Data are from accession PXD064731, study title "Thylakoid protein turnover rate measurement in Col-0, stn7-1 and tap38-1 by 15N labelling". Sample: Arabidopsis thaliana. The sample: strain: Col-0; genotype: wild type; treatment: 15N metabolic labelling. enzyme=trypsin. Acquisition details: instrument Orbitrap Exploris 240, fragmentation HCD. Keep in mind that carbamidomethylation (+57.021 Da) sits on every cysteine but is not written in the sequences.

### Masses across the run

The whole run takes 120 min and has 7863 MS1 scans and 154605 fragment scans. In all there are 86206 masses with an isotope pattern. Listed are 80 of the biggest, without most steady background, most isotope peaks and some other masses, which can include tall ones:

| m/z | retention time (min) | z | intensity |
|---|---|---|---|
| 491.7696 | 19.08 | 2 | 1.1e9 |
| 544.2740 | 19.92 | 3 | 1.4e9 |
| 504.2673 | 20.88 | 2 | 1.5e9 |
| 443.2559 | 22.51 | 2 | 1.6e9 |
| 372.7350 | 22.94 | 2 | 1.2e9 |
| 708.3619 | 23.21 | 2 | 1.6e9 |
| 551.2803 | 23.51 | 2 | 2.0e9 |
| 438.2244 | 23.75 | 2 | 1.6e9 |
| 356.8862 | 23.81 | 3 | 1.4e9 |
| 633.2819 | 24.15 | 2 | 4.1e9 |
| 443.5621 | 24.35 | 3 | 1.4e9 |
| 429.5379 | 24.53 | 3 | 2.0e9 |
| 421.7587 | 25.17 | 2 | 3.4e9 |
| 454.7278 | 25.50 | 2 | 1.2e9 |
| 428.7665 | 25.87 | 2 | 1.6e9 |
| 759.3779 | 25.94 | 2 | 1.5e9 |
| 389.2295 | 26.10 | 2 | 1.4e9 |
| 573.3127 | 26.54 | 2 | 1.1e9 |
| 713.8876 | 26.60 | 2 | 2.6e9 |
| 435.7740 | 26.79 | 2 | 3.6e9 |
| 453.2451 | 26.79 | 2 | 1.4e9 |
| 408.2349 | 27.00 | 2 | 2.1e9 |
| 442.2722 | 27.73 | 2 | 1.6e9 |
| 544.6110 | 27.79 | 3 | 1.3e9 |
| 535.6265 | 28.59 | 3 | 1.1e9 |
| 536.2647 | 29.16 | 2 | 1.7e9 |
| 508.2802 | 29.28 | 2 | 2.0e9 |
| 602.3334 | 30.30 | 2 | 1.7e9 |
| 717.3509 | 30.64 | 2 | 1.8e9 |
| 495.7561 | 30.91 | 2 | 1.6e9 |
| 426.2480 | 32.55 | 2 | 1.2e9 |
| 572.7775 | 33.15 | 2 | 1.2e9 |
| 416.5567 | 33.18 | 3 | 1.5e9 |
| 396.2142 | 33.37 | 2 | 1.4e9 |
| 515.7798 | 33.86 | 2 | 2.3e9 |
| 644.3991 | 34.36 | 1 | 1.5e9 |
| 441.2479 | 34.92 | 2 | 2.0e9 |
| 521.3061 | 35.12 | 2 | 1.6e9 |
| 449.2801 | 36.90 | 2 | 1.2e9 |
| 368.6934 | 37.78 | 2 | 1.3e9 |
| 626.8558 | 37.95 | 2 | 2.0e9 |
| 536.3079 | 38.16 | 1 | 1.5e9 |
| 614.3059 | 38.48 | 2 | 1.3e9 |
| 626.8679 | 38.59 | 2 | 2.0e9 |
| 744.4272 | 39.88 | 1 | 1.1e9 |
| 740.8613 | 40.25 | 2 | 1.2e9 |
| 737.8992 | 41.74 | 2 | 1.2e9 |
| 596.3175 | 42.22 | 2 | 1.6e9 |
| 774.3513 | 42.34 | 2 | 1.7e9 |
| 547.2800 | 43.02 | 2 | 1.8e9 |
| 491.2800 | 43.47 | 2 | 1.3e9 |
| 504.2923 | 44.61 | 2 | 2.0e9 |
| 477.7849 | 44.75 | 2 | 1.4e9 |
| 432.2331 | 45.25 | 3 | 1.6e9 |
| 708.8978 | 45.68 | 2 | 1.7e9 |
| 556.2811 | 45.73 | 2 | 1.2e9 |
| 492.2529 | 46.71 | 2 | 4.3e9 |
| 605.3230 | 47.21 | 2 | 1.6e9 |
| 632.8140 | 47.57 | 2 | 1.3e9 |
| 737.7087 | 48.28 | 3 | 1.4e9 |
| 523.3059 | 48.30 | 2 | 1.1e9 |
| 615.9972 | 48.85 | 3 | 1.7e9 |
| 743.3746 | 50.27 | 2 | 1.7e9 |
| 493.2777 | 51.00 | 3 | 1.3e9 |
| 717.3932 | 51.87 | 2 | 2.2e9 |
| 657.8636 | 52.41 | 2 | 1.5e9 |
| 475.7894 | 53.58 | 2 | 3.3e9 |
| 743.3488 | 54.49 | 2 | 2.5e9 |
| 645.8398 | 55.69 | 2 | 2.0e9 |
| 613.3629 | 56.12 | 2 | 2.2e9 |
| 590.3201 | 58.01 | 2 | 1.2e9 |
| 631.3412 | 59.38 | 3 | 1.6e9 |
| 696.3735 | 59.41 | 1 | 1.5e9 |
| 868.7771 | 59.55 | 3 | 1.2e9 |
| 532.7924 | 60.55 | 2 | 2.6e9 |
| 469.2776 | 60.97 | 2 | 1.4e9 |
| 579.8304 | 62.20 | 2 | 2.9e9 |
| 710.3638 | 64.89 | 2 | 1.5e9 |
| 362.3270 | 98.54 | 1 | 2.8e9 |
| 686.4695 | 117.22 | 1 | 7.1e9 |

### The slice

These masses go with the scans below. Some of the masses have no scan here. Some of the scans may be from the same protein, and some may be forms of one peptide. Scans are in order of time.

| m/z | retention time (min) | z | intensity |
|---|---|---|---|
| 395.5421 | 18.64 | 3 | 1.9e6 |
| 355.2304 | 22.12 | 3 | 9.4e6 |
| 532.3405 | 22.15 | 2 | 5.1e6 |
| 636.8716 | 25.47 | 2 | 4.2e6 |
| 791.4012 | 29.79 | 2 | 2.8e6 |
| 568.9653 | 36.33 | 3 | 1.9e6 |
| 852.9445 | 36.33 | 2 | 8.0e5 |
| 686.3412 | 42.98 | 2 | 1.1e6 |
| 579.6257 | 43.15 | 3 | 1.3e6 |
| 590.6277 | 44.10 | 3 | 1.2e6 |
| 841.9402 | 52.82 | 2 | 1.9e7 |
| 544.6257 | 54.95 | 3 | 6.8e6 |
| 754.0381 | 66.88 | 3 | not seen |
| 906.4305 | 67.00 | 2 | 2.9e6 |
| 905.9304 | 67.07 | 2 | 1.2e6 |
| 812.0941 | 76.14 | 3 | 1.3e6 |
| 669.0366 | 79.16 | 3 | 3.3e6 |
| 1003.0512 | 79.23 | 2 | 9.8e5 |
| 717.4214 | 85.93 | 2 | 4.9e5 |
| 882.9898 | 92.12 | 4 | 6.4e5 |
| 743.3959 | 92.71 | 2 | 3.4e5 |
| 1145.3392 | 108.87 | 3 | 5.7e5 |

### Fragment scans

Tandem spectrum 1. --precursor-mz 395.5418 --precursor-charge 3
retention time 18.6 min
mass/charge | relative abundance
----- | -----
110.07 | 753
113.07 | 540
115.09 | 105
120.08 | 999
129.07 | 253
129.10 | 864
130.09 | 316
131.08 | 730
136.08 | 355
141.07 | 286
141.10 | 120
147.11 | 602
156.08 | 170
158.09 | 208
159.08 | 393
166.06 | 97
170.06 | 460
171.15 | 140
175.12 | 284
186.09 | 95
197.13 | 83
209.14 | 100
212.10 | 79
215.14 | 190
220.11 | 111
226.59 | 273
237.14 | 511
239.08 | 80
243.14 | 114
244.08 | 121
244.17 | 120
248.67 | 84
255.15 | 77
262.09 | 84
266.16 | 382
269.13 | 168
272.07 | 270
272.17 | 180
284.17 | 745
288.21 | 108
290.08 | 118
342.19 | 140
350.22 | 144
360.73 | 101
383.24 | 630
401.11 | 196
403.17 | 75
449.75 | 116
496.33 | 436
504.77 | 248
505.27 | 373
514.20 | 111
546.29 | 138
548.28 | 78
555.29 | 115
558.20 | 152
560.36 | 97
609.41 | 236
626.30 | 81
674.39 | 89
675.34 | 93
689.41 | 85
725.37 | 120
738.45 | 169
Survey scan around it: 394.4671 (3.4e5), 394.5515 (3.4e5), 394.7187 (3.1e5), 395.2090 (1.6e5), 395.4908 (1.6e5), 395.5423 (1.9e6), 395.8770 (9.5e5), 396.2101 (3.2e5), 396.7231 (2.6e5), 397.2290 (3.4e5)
Call: GTQCELIVHK 99%
Ions assigned:
| m/z | ion |
|---|---|
| 147.11 | y1 |
| 284.17 | y2 |
| 383.24 | y3 |
| 496.33 | y4 |
| 248.67 | y4^2 |
| 609.41 | y5 |
| 738.45 | y6 |
| 449.75 | y7^2 |
| 159.08 | b2 |
| 129.10 | y1-18 |
| 130.09 | y1-17 |
| 266.16 | y2-18 |
| 360.73 | y6-18^2 |
| 504.77 | y8-18^2 |
| 505.27 | y8-17^2 |
| 555.29 | y9-18^2 |
| 141.07 | b2-18 |
| 558.20 | b5-18 |
| 131.08 | a2 |
| 209.14 | int VH-28 |
| 215.14 | int EL-28 |
| 237.14 | int VH |
| 243.14 | int EL |
| 262.09 | int CE-28 |
| 272.07 | int CE-18 |
| 290.08 | int CE |
| 350.22 | int IVH |
| 403.17 | int CEL |
| 110.07 | imm(H) |

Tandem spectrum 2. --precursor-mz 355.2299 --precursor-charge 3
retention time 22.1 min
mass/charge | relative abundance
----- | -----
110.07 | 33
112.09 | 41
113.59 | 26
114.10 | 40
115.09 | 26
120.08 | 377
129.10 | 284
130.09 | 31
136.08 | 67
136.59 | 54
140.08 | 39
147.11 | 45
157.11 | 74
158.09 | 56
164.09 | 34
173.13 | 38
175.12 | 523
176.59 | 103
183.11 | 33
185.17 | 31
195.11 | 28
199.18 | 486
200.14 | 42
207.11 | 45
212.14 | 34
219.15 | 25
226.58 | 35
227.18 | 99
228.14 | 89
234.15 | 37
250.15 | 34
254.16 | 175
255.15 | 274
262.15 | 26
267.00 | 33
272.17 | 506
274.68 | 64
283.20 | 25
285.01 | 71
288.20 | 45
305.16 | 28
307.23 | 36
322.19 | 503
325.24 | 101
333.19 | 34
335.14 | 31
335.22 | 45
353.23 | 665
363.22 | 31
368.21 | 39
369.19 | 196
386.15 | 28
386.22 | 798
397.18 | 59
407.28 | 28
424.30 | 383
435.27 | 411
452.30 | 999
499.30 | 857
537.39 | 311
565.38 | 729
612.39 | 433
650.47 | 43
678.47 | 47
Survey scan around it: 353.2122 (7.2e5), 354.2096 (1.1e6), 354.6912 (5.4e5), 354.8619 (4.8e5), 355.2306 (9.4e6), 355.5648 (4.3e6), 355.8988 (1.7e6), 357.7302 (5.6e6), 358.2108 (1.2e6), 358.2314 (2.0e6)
Call: RPVVLINPR 99%
Ions assigned:
| m/z | ion |
|---|---|
| 175.12 | y1 |
| 272.17 | y2 |
| 136.59 | y2^2 |
| 386.22 | y3 |
| 499.30 | y4 |
| 250.15 | y4^2 |
| 612.39 | y5 |
| 254.16 | b2 |
| 353.23 | b3 |
| 452.30 | b4 |
| 565.38 | b5 |
| 283.20 | b5^2 |
| 678.47 | b6 |
| 157.11 | y1-18 |
| 158.09 | y1-17 |
| 255.15 | y2-17 |
| 368.21 | y3-18 |
| 369.19 | y3-17 |
| 335.22 | b3-18 |
| 435.27 | b4-17 |
| 274.68 | b5-17^2 |
| 325.24 | a3 |
| 424.30 | a4 |
| 537.39 | a5 |
| 650.47 | a6 |
| 199.18 | int LI-28 |
| 200.14 | int IN-28 |
| 227.18 | int LI |
| 228.14 | int IN |
| 112.09 | imm(R-17) |

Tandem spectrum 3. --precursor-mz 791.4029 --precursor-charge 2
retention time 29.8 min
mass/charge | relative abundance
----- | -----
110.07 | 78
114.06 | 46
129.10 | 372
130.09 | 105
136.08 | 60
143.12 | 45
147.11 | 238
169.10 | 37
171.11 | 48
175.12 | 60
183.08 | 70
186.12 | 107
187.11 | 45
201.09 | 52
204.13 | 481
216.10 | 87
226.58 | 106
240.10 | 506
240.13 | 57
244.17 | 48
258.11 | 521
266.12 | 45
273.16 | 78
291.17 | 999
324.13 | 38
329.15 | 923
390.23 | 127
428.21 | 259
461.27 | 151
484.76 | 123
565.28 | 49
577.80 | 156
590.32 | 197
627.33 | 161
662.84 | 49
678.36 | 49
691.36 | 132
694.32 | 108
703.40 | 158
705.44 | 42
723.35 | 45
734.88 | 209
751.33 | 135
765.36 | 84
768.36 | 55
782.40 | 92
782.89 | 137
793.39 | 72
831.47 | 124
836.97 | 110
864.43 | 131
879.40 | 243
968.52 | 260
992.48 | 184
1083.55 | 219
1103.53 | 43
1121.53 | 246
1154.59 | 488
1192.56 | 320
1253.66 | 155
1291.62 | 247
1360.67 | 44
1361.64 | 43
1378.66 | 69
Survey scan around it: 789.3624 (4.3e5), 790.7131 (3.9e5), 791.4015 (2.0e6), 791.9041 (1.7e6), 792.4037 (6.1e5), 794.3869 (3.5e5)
Call: (+42.01)-ASGAVADHQIEAVSGK 99%
Ions assigned:
| m/z | ion |
|---|---|
| 147.11 | y1 |
| 204.13 | y2 |
| 291.17 | y3 |
| 390.23 | y4 |
| 461.27 | y5 |
| 590.32 | y6 |
| 703.40 | y7 |
| 831.47 | y8 |
| 968.52 | y9 |
| 484.76 | y9^2 |
| 1083.55 | y10 |
| 1154.59 | y11 |
| 577.80 | y11^2 |
| 1253.66 | y12 |
| 627.33 | y12^2 |
| 662.84 | y13^2 |
| 691.36 | y14^2 |
| 734.88 | y15^2 |
| 114.06 | b1 |
| 201.09 | b2 |
| 258.11 | b3 |
| 329.15 | b4 |
| 428.21 | b5 |
| 751.33 | b8 |
| 879.40 | b9 |
| 992.48 | b10 |
| 1121.53 | b11 |
| 1192.56 | b12 |
| 1291.62 | b13 |
| 1378.66 | b14 |
| 129.10 | y1-18 |
| 130.09 | y1-17 |
| 186.12 | y2-18 |
| 187.11 | y2-17 |
| 273.16 | y3-18 |
| 183.08 | b2-18 |
| 240.10 | b3-18 |
| 1103.53 | b11-18 |
| 1360.67 | b14-18 |
| 1361.64 | b14-17 |
| 723.35 | a8 |
| 782.40 | prec-18^2 |
| 782.89 | prec-17^2 |
| 143.12 | int AV-28 |
| 171.11 | int AV |
| 216.10 | int SGA |
| 324.13 | int ADH |
| 110.07 | imm(H) |

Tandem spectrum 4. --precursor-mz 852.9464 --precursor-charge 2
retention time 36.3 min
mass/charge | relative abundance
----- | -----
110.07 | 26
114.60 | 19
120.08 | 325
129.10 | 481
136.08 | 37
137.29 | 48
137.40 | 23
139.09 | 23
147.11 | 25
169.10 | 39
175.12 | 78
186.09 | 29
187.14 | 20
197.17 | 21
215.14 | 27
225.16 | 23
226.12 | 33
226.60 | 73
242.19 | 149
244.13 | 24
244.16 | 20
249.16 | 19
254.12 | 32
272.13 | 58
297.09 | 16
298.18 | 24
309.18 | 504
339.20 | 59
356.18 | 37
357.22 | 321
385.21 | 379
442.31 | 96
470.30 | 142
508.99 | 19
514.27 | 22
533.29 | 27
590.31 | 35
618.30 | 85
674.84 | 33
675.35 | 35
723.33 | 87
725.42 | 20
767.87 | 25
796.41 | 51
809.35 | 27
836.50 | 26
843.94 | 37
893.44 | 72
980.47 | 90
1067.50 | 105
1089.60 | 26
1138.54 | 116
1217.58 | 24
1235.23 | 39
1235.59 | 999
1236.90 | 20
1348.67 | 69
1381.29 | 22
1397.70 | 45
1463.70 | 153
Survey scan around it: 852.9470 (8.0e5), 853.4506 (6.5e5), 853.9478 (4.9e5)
Call: LKDLPASSGIMQTMGR 99%
Ions assigned:
| m/z | ion |
|---|---|
| 175.12 | y1 |
| 723.33 | y6 |
| 893.44 | y8 |
| 980.47 | y9 |
| 1067.50 | y10 |
| 1138.54 | y11 |
| 1235.59 | y12 |
| 618.30 | y12^2 |
| 1348.67 | y13 |
| 674.84 | y13^2 |
| 1463.70 | y14 |
| 796.41 | y15^2 |
| 242.19 | b2 |
| 357.22 | b3 |
| 470.30 | b4 |
| 725.42 | b7 |
| 1217.58 | y12-18 |
| 225.16 | b2-17 |
| 339.20 | b3-18 |
| 442.31 | a4 |
| 843.94 | prec-18^2 |
| 169.10 | int PA |
| 244.13 | int KD |

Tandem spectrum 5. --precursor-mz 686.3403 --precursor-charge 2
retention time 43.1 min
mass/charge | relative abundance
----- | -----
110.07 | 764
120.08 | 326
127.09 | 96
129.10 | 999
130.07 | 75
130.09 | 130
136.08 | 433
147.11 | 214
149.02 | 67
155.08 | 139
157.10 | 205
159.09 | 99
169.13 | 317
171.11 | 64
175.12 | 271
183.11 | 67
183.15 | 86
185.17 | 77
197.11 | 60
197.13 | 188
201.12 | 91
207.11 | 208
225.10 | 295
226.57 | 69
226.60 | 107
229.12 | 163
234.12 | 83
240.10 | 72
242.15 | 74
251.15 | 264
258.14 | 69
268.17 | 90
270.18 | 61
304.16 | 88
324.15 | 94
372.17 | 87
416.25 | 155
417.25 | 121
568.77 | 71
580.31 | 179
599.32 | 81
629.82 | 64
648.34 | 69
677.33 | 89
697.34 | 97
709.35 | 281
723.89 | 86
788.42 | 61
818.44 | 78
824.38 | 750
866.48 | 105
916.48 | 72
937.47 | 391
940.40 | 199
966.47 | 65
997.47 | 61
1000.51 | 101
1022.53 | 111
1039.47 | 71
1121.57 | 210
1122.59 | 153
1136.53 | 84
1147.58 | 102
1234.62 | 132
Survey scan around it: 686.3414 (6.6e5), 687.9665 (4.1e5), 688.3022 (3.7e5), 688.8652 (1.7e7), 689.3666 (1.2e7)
Call: HSFPDLWNVEK 99%
Ions assigned:
| m/z | ion |
|---|---|
| 147.11 | y1 |
| 788.42 | y6 |
| 1000.51 | y8 |
| 1147.58 | y9 |
| 1234.62 | y10 |
| 225.10 | b2 |
| 372.17 | b3 |
| 697.34 | b6 |
| 997.47 | b8 |
| 129.10 | y1-18 |
| 130.09 | y1-17 |
| 258.14 | y2-18 |
| 197.11 | a2 |
| 677.33 | prec-18^2 |
| 110.07 | imm(H) |
| 120.08 | imm(F) |
| 159.09 | imm(W) |

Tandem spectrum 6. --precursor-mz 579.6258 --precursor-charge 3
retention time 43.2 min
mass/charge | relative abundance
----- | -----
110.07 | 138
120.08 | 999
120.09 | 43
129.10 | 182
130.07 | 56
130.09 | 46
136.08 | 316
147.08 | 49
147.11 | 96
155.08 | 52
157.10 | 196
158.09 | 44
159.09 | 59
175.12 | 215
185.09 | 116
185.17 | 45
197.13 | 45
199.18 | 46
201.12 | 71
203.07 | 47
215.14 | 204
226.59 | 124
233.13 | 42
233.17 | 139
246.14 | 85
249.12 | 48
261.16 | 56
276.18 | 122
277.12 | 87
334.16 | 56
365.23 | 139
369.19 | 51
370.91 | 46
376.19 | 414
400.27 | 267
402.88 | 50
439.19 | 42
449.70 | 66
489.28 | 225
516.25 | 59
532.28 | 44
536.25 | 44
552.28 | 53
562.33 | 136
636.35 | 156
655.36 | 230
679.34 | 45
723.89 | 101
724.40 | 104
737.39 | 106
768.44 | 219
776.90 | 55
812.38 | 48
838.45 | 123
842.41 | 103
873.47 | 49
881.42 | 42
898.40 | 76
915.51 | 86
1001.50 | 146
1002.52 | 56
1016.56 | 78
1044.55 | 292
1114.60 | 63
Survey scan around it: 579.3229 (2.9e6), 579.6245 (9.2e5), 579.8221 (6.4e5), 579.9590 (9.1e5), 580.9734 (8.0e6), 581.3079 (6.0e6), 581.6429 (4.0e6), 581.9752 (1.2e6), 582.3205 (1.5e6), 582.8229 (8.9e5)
Call: SPSDVHLYTTFIGGSR 99%
Ions assigned:
| m/z | ion |
|---|---|
| 175.12 | y1 |
| 376.19 | y4 |
| 489.28 | y5 |
| 636.35 | y6 |
| 737.39 | y7 |
| 838.45 | y8 |
| 1001.50 | y9 |
| 1114.60 | y10 |
| 776.90 | y14^2 |
| 185.09 | b2 |
| 158.09 | y1-17 |
| 881.42 | b8-18 |
| 157.10 | a2 |
| 203.07 | int SD |
| 233.17 | int FI-28 |
| 249.12 | int TF |
| 261.16 | int FI |
| 439.19 | int SDVH |
| 110.07 | imm(H) |
| 120.08 | imm(F) |
| 136.08 | imm(Y) |

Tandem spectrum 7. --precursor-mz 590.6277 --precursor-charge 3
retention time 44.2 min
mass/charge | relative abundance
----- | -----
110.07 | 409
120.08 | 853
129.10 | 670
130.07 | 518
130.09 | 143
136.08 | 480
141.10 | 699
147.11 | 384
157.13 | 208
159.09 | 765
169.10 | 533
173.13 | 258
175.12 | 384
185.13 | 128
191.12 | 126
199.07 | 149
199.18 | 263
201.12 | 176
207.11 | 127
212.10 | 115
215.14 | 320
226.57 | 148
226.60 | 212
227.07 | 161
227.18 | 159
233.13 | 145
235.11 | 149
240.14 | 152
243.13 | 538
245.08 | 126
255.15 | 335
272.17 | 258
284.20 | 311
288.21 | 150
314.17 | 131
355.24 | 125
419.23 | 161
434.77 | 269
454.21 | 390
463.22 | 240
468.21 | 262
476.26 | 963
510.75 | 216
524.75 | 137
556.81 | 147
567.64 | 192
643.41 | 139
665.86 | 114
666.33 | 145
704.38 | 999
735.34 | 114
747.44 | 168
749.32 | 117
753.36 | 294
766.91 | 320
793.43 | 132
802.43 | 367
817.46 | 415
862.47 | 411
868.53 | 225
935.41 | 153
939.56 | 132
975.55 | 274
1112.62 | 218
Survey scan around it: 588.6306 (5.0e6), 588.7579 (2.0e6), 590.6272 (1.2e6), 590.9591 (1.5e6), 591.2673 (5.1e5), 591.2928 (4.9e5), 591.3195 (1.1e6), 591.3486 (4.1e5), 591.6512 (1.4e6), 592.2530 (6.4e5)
Call: EDAKEHGWLLDGFPR 99%
Ions assigned:
| m/z | ion |
|---|---|
| 175.12 | y1 |
| 272.17 | y2 |
| 476.26 | y4 |
| 704.38 | y6 |
| 817.46 | y7 |
| 245.08 | b2 |
| 255.15 | y2-17 |
| 227.07 | b2-18 |
| 749.32 | b7-18 |
| 935.41 | b8-18 |
| 468.21 | b8-18^2 |
| 524.75 | b9-18^2 |
| 110.07 | imm(H) |
| 120.08 | imm(F) |
| 159.09 | imm(W) |

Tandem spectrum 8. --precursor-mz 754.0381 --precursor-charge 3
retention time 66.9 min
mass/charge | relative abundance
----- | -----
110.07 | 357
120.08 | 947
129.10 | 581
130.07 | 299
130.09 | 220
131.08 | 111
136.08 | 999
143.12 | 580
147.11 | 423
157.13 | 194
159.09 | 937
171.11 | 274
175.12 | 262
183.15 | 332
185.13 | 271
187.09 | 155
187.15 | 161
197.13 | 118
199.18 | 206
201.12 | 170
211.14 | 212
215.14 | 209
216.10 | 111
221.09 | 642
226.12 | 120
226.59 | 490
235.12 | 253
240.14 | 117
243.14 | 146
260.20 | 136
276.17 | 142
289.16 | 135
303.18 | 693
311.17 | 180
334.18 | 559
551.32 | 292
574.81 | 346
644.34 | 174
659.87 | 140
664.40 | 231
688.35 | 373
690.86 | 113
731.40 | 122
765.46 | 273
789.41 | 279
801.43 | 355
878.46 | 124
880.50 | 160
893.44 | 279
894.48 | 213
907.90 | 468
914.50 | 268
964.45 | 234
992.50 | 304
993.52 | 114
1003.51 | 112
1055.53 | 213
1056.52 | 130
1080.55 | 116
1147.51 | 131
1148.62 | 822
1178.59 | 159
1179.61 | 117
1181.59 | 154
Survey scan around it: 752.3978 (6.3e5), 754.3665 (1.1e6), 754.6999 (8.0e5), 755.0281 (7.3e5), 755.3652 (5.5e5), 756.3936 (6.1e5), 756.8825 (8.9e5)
Call: KILEYMDWGDDETLGTFVK 90%
Ions assigned:
| m/z | ion |
|---|---|
| 147.11 | y1 |
| 197.13 | y3^2 |
| 551.32 | y5 |
| 664.40 | y6 |
| 765.46 | y7 |
| 894.48 | y8 |
| 1181.59 | y11 |
| 893.44 | b7 |
| 129.10 | y1-18 |
| 130.09 | y1-17 |
| 992.50 | y9-17 |
| 120.08 | imm(F) |
| 136.08 | imm(Y) |
| 159.09 | imm(W) |

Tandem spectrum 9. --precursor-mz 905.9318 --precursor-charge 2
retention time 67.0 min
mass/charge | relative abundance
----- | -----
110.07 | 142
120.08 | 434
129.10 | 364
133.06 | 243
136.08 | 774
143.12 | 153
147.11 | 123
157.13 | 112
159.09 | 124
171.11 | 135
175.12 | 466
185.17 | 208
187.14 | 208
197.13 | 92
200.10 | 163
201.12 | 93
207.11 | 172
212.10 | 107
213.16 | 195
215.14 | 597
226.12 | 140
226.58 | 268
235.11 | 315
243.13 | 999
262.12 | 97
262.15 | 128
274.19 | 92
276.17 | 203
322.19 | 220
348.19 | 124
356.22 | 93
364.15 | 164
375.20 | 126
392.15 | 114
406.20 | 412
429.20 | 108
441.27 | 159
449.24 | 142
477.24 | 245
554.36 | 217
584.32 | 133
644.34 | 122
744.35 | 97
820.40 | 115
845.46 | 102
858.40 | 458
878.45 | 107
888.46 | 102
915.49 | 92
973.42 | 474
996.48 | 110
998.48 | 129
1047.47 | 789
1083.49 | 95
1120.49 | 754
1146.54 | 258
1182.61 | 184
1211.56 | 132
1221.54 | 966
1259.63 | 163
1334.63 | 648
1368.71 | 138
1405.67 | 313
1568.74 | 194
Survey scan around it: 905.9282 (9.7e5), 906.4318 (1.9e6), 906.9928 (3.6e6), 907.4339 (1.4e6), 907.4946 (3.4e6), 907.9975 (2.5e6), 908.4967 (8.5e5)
Call: LEYALTFDNCYVFR 99%
Ions assigned:
| m/z | ion |
|---|---|
| 175.12 | y1 |
| 322.19 | y2 |
| 584.32 | y4 |
| 744.35 | y5 |
| 858.40 | y6 |
| 973.42 | y7 |
| 1120.49 | y8 |
| 1221.54 | y9 |
| 1334.63 | y10 |
| 1405.67 | y11 |
| 1568.74 | y12 |
| 243.13 | b2 |
| 406.20 | b3 |
| 477.24 | b4 |
| 215.14 | a2 |
| 449.24 | a4 |
| 207.11 | int YA-28 |
| 235.11 | int YA |
| 348.19 | int YAL |
| 364.15 | int EYA |
| 120.08 | imm(F) |
| 136.08 | imm(Y) |

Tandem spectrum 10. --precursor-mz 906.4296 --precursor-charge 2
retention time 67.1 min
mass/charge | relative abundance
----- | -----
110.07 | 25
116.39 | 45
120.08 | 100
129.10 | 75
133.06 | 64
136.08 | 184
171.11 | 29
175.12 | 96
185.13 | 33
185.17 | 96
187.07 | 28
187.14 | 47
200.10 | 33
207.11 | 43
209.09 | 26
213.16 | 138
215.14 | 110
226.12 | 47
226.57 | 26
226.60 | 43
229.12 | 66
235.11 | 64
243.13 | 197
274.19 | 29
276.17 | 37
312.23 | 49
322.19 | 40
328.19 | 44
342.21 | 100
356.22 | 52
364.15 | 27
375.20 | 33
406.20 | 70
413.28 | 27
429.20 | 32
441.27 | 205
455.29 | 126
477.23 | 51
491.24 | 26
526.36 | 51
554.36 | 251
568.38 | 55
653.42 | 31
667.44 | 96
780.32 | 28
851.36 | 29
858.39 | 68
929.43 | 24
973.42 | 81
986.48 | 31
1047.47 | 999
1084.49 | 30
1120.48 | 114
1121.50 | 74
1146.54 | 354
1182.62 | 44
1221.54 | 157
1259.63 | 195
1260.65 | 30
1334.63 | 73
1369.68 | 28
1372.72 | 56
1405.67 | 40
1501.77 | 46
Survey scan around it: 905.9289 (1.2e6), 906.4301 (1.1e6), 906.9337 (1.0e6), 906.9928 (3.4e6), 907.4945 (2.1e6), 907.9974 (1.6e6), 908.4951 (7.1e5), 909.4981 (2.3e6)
Call: LEYALTFDNCYVFR with an M+1 precursor 99%
Ions assigned:
| m/z | ion |
|---|---|
| 175.12 | y1 |
| 322.19 | y2 |
| 858.39 | y6 |
| 973.42 | y7 |
| 1120.48 | y8 |
| 1221.54 | y9 |
| 1334.63 | y10 |
| 1405.67 | y11 |
| 243.13 | b2 |
| 406.20 | b3 |
| 477.23 | b4 |
| 215.14 | a2 |
| 364.15 | int EYA |
| 120.08 | imm(F) |
| 136.08 | imm(Y) |

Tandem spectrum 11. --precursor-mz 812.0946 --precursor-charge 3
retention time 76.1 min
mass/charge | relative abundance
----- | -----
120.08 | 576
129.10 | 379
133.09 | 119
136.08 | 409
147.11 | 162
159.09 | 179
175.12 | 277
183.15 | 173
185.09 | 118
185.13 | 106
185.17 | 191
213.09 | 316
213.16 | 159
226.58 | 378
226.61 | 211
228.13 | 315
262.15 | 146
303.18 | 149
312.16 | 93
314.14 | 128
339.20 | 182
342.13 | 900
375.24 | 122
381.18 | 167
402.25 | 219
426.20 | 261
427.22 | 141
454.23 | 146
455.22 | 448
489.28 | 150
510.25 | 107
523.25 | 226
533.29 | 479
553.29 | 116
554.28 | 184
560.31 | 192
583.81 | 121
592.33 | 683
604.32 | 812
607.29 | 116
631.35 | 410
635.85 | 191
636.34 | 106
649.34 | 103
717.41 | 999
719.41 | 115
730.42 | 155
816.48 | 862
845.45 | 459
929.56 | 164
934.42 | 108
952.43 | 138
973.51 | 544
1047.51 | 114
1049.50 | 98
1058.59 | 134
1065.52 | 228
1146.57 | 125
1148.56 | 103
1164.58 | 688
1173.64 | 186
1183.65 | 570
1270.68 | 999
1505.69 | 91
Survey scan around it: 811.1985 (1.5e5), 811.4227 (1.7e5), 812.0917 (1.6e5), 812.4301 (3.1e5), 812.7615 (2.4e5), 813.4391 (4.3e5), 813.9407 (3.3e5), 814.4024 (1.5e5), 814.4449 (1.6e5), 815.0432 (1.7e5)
Call: AKEFMNSGSLVPDEIVIAMVAGR 98%
Ions assigned:
| m/z | ion |
|---|---|
| 175.12 | y1 |
| 303.18 | y3 |
| 402.25 | y4 |
| 533.29 | y5 |
| 604.32 | y6 |
| 717.41 | y7 |
| 816.48 | y8 |
| 929.56 | y9 |
| 1058.59 | y10 |
| 1173.64 | y11 |
| 1270.68 | y12 |
| 635.85 | y12^2 |
| 607.29 | b5 |
| 952.43 | b9 |
| 1065.52 | b10 |
| 1164.58 | b11 |
| 1505.69 | b14 |
| 312.16 | b3-17 |
| 934.42 | b9-18 |
| 1047.51 | b10-18 |
| 1146.57 | b11-18 |
| 185.09 | int PD-28 |
| 185.13 | int IA |
| 185.17 | int LV-28 |
| 213.09 | int PD |
| 213.16 | int LV |
| 228.13 | int VAG |
| 342.13 | int PDE |
| 455.22 | int PDEI |
| 554.28 | int PDEIV |
| 120.08 | imm(F) |

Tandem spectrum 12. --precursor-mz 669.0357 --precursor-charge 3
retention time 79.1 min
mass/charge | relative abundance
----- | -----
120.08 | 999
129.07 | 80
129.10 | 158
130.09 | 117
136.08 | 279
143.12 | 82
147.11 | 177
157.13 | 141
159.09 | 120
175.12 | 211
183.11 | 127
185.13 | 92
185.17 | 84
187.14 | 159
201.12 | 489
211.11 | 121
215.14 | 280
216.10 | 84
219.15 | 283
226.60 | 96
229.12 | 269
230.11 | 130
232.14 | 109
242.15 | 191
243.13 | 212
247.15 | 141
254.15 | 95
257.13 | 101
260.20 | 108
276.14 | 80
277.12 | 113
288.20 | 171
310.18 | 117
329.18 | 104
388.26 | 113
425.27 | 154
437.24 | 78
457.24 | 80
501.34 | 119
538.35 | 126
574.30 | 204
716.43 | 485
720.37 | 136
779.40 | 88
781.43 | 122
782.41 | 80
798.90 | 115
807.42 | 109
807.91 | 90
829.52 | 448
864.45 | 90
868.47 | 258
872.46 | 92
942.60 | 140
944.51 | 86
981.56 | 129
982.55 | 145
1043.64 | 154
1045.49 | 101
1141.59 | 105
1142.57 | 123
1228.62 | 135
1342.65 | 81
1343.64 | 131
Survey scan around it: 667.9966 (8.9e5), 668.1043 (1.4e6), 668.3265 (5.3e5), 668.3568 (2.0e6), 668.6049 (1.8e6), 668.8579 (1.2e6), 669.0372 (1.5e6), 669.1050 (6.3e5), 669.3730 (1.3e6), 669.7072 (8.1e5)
Call: EVVFEETQTLLSQIQLK 99%
Ions assigned:
| m/z | ion |
|---|---|
| 147.11 | y1 |
| 260.20 | y2 |
| 388.26 | y3 |
| 501.34 | y4 |
| 716.43 | y6 |
| 829.52 | y7 |
| 942.60 | y8 |
| 1043.64 | y9 |
| 229.12 | b2 |
| 129.10 | y1-18 |
| 130.09 | y1-17 |
| 211.11 | b2-18 |
| 310.18 | b3-18 |
| 457.24 | b4-18 |
| 1045.49 | b9-18 |
| 201.12 | a2 |
| 329.18 | int LSQ |
| 120.08 | imm(F) |

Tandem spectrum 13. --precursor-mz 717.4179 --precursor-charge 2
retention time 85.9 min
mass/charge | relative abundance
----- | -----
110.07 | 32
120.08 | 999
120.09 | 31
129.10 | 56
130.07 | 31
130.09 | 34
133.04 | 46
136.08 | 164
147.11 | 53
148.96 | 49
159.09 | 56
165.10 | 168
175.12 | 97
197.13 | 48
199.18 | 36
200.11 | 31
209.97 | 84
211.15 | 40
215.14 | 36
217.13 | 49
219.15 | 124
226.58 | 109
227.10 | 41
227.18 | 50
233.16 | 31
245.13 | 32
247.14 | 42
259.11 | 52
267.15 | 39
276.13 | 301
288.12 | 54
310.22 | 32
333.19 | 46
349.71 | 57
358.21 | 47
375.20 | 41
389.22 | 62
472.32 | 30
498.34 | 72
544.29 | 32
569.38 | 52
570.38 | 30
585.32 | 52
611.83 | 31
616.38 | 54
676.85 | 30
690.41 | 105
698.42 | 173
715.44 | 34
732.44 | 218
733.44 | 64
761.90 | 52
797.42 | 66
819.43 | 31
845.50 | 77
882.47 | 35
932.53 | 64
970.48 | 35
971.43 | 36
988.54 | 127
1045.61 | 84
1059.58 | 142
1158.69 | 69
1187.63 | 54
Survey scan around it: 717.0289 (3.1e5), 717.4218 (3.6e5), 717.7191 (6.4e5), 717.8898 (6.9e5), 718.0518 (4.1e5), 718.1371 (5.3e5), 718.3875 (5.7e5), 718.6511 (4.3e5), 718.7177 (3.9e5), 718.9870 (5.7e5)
Call: FQILLEPFLWK 99%
Ions assigned:
| m/z | ion |
|---|---|
| 147.11 | y1 |
| 333.19 | y2 |
| 690.41 | y5 |
| 819.43 | y6 |
| 932.53 | y7 |
| 1045.61 | y8 |
| 1158.69 | y9 |
| 276.13 | b2 |
| 389.22 | b3 |
| 988.54 | b8 |
| 129.10 | y1-18 |
| 130.09 | y1-17 |
| 259.11 | b2-17 |
| 199.18 | int IL-28 |
| 217.13 | int PF-28 |
| 227.10 | int EP |
| 227.18 | int IL |
| 245.13 | int PF |
| 358.21 | int PFL |
| 120.08 | imm(F) |
| 159.09 | imm(W) |

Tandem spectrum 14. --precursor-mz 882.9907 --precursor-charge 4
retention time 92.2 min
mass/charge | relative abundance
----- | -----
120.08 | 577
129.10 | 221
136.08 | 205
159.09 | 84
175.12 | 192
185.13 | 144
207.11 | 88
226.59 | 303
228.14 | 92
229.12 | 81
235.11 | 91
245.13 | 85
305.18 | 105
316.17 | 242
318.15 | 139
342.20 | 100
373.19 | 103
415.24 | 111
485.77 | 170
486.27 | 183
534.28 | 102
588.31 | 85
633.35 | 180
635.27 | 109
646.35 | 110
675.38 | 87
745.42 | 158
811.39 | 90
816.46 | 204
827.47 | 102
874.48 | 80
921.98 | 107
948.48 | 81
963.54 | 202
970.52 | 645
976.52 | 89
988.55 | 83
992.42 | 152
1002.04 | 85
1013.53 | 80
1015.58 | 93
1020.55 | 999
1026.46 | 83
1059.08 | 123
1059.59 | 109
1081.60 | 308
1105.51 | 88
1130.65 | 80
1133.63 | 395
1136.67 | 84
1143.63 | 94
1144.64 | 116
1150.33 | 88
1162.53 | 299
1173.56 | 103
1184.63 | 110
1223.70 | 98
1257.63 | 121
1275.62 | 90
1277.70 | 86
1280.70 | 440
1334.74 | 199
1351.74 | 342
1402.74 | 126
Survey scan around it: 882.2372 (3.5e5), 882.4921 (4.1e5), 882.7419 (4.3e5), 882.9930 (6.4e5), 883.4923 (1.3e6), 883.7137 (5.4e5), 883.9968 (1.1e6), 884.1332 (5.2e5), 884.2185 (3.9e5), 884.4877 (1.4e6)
Call: SFAQAQSLDKLNVKPDIFILLDVPDEILIDR with an M+3 precursor 55%
Ions assigned:
| m/z | ion |
|---|---|
| 175.12 | y1 |
| 970.52 | y8 |
| 485.77 | y8^2 |
| 1184.63 | y10 |
| 235.11 | b2 |
| 1402.74 | b13 |
| 1002.04 | b18^2 |
| 827.47 | y14-17^2 |
| 207.11 | a2 |
| 342.20 | int LLD |
| 120.08 | imm(F) |
| 486.27 | y8^2 13C |

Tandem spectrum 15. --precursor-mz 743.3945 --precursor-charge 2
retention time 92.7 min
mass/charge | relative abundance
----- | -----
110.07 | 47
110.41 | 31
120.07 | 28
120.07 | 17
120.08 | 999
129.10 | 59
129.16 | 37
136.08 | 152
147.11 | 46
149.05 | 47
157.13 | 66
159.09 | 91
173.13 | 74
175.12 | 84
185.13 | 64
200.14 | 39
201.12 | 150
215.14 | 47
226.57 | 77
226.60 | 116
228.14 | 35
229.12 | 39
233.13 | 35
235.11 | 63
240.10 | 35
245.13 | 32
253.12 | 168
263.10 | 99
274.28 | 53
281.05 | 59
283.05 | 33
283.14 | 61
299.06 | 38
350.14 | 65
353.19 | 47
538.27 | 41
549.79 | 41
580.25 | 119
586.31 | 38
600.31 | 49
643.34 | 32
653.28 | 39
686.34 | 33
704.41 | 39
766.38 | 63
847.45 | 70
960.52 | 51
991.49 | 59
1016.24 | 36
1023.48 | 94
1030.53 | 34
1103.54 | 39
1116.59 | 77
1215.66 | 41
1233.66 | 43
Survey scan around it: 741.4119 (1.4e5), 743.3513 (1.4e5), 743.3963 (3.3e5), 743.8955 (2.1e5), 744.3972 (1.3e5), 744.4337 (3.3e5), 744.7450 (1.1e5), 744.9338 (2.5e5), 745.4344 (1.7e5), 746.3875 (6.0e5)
Call: KASGIWGFLSSVFS 80%
Ions assigned:
| m/z | ion |
|---|---|
| 253.12 | y2 |
| 200.14 | b2 |
| 847.45 | b8 |
| 960.52 | b9 |
| 1233.66 | b12 |
| 235.11 | y2-18 |
| 1030.53 | b10-17 |
| 1116.59 | b11-18 |
| 1215.66 | b12-18 |
| 173.13 | int LS-28 |
| 201.12 | int LS |
| 120.08 | imm(F) |
| 159.09 | imm(W) |

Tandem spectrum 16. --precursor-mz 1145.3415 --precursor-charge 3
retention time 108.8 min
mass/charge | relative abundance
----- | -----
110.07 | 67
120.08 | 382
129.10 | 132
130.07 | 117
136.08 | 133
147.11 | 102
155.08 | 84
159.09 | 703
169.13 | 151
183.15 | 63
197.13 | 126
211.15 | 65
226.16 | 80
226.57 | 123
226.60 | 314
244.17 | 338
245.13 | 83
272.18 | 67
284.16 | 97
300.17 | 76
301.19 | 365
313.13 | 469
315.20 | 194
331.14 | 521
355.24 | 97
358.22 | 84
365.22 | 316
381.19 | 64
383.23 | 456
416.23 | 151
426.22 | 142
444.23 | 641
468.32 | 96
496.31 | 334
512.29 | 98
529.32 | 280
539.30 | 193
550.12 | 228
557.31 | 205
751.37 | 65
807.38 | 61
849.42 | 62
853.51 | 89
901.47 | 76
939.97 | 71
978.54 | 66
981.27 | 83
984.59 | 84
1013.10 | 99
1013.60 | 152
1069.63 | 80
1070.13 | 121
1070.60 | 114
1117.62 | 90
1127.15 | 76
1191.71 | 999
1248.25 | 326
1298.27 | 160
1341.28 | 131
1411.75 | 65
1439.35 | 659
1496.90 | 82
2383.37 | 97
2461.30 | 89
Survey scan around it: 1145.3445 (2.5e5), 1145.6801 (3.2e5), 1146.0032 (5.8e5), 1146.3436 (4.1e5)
Call: GSWLLPVSVIPFLGPSLYLLLRPAVSETIAPK 90%
Ions assigned:
| m/z | ion |
|---|---|
| 147.11 | y1 |
| 244.17 | y2 |
| 315.20 | y3 |
| 984.59 | y18^2 |
| 1013.10 | y19^2 |
| 1069.63 | y20^2 |
| 1191.71 | y22^2 |
| 1248.25 | y23^2 |
| 1341.28 | y25^2 |
| 1439.35 | y27^2 |
| 331.14 | b3 |
| 444.23 | b4 |
| 557.31 | b5 |
| 129.10 | y1-18 |
| 226.16 | y2-18 |
| 313.13 | b3-18 |
| 426.22 | b4-18 |
| 539.30 | b5-18 |
| 416.23 | a4 |
| 529.32 | a5 |
| 155.08 | int GP |
| 169.13 | int PV-28 |
| 183.15 | int LP-28 |
| 197.13 | int PV |
| 211.15 | int LP |
| 245.13 | int PF |
| 272.18 | int WL-28 |
| 284.16 | int PVS |
| 300.17 | int WL |
| 358.22 | int IPF |
| 383.23 | int PVSV |
| 496.31 | int PVSVI |
| 512.29 | int PFLGP |
| 120.08 | imm(F) |
| 136.08 | imm(Y) |
| 159.09 | imm(W) |
| 1013.60 | y19^2 13C |

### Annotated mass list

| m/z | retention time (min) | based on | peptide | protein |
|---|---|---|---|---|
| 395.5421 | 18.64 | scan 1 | GTQCELIVHK | At5g35170 |
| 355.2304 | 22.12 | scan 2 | RPVVLINPR | At5g35170 |
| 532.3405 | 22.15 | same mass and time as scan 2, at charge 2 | RPVVLINPR | At5g35170 |
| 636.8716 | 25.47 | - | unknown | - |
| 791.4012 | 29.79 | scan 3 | (+42.01)-ASGAVADHQIEAVSGK | PPOX2 |
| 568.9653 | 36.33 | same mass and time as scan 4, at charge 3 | LKDLPASSGIMQTMGR | At5g35170 |
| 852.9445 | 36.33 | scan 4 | LKDLPASSGIMQTMGR | At5g35170 |
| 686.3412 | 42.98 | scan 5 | HSFPDLWNVEK | PPOX2 |
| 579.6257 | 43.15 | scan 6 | SPSDVHLYTTFIGGSR | PPOX2 |
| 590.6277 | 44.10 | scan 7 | EDAKEHGWLLDGFPR | At5g35170 |
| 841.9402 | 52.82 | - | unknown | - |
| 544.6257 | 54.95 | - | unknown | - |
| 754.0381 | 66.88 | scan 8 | KILEYMDWGDDETLGTFVK | At5g35170 |
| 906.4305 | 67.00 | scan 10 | LEYALTFDNCYVFR with an M+1 precursor | At5g35170 |
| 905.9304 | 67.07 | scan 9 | LEYALTFDNCYVFR | At5g35170 |
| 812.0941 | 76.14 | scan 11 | AKEFMNSGSLVPDEIVIAMVAGR | At5g35170 |
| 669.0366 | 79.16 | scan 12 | EVVFEETQTLLSQIQLK | At5g35170 |
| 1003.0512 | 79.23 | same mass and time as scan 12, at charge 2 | EVVFEETQTLLSQIQLK | At5g35170 |
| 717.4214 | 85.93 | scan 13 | FQILLEPFLWK | PPOX2 |
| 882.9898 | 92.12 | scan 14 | SFAQAQSLDKLNVKPDIFILLDVPDEILIDR with an M+3 precursor (uncertain) | At5g35170, if the peptide is right |
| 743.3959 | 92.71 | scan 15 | KASGIWGFLSSVFS (uncertain) | At5g35170, if the peptide is right |
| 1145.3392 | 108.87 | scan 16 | GSWLLPVSVIPFLGPSLYLLLRPAVSETIAPK | Transmembrane protein (A0A178VPF6) |

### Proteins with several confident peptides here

- Scans 1, 2, 4, 7, 8, 9, 10, 11 and 12: 8 peptides of Adenylate kinase 5, chloroplastic (At5g35170, Q8VYL1). These scans cover residues 93-102, 128-150, 154-168, 272-288, 406-424, 467-491 and 495-508 of its 588 residues. Scans 14 and 15 may belong here too.
- Scans 3, 5, 6 and 13: 4 peptides of Protoporphyrinogen oxidase 2, chloroplastic/mitochondrial (PPOX2, Q8S9J1). These scans cover residues 2-17, 131-141, 192-202 and 384-399 of its 508 residues.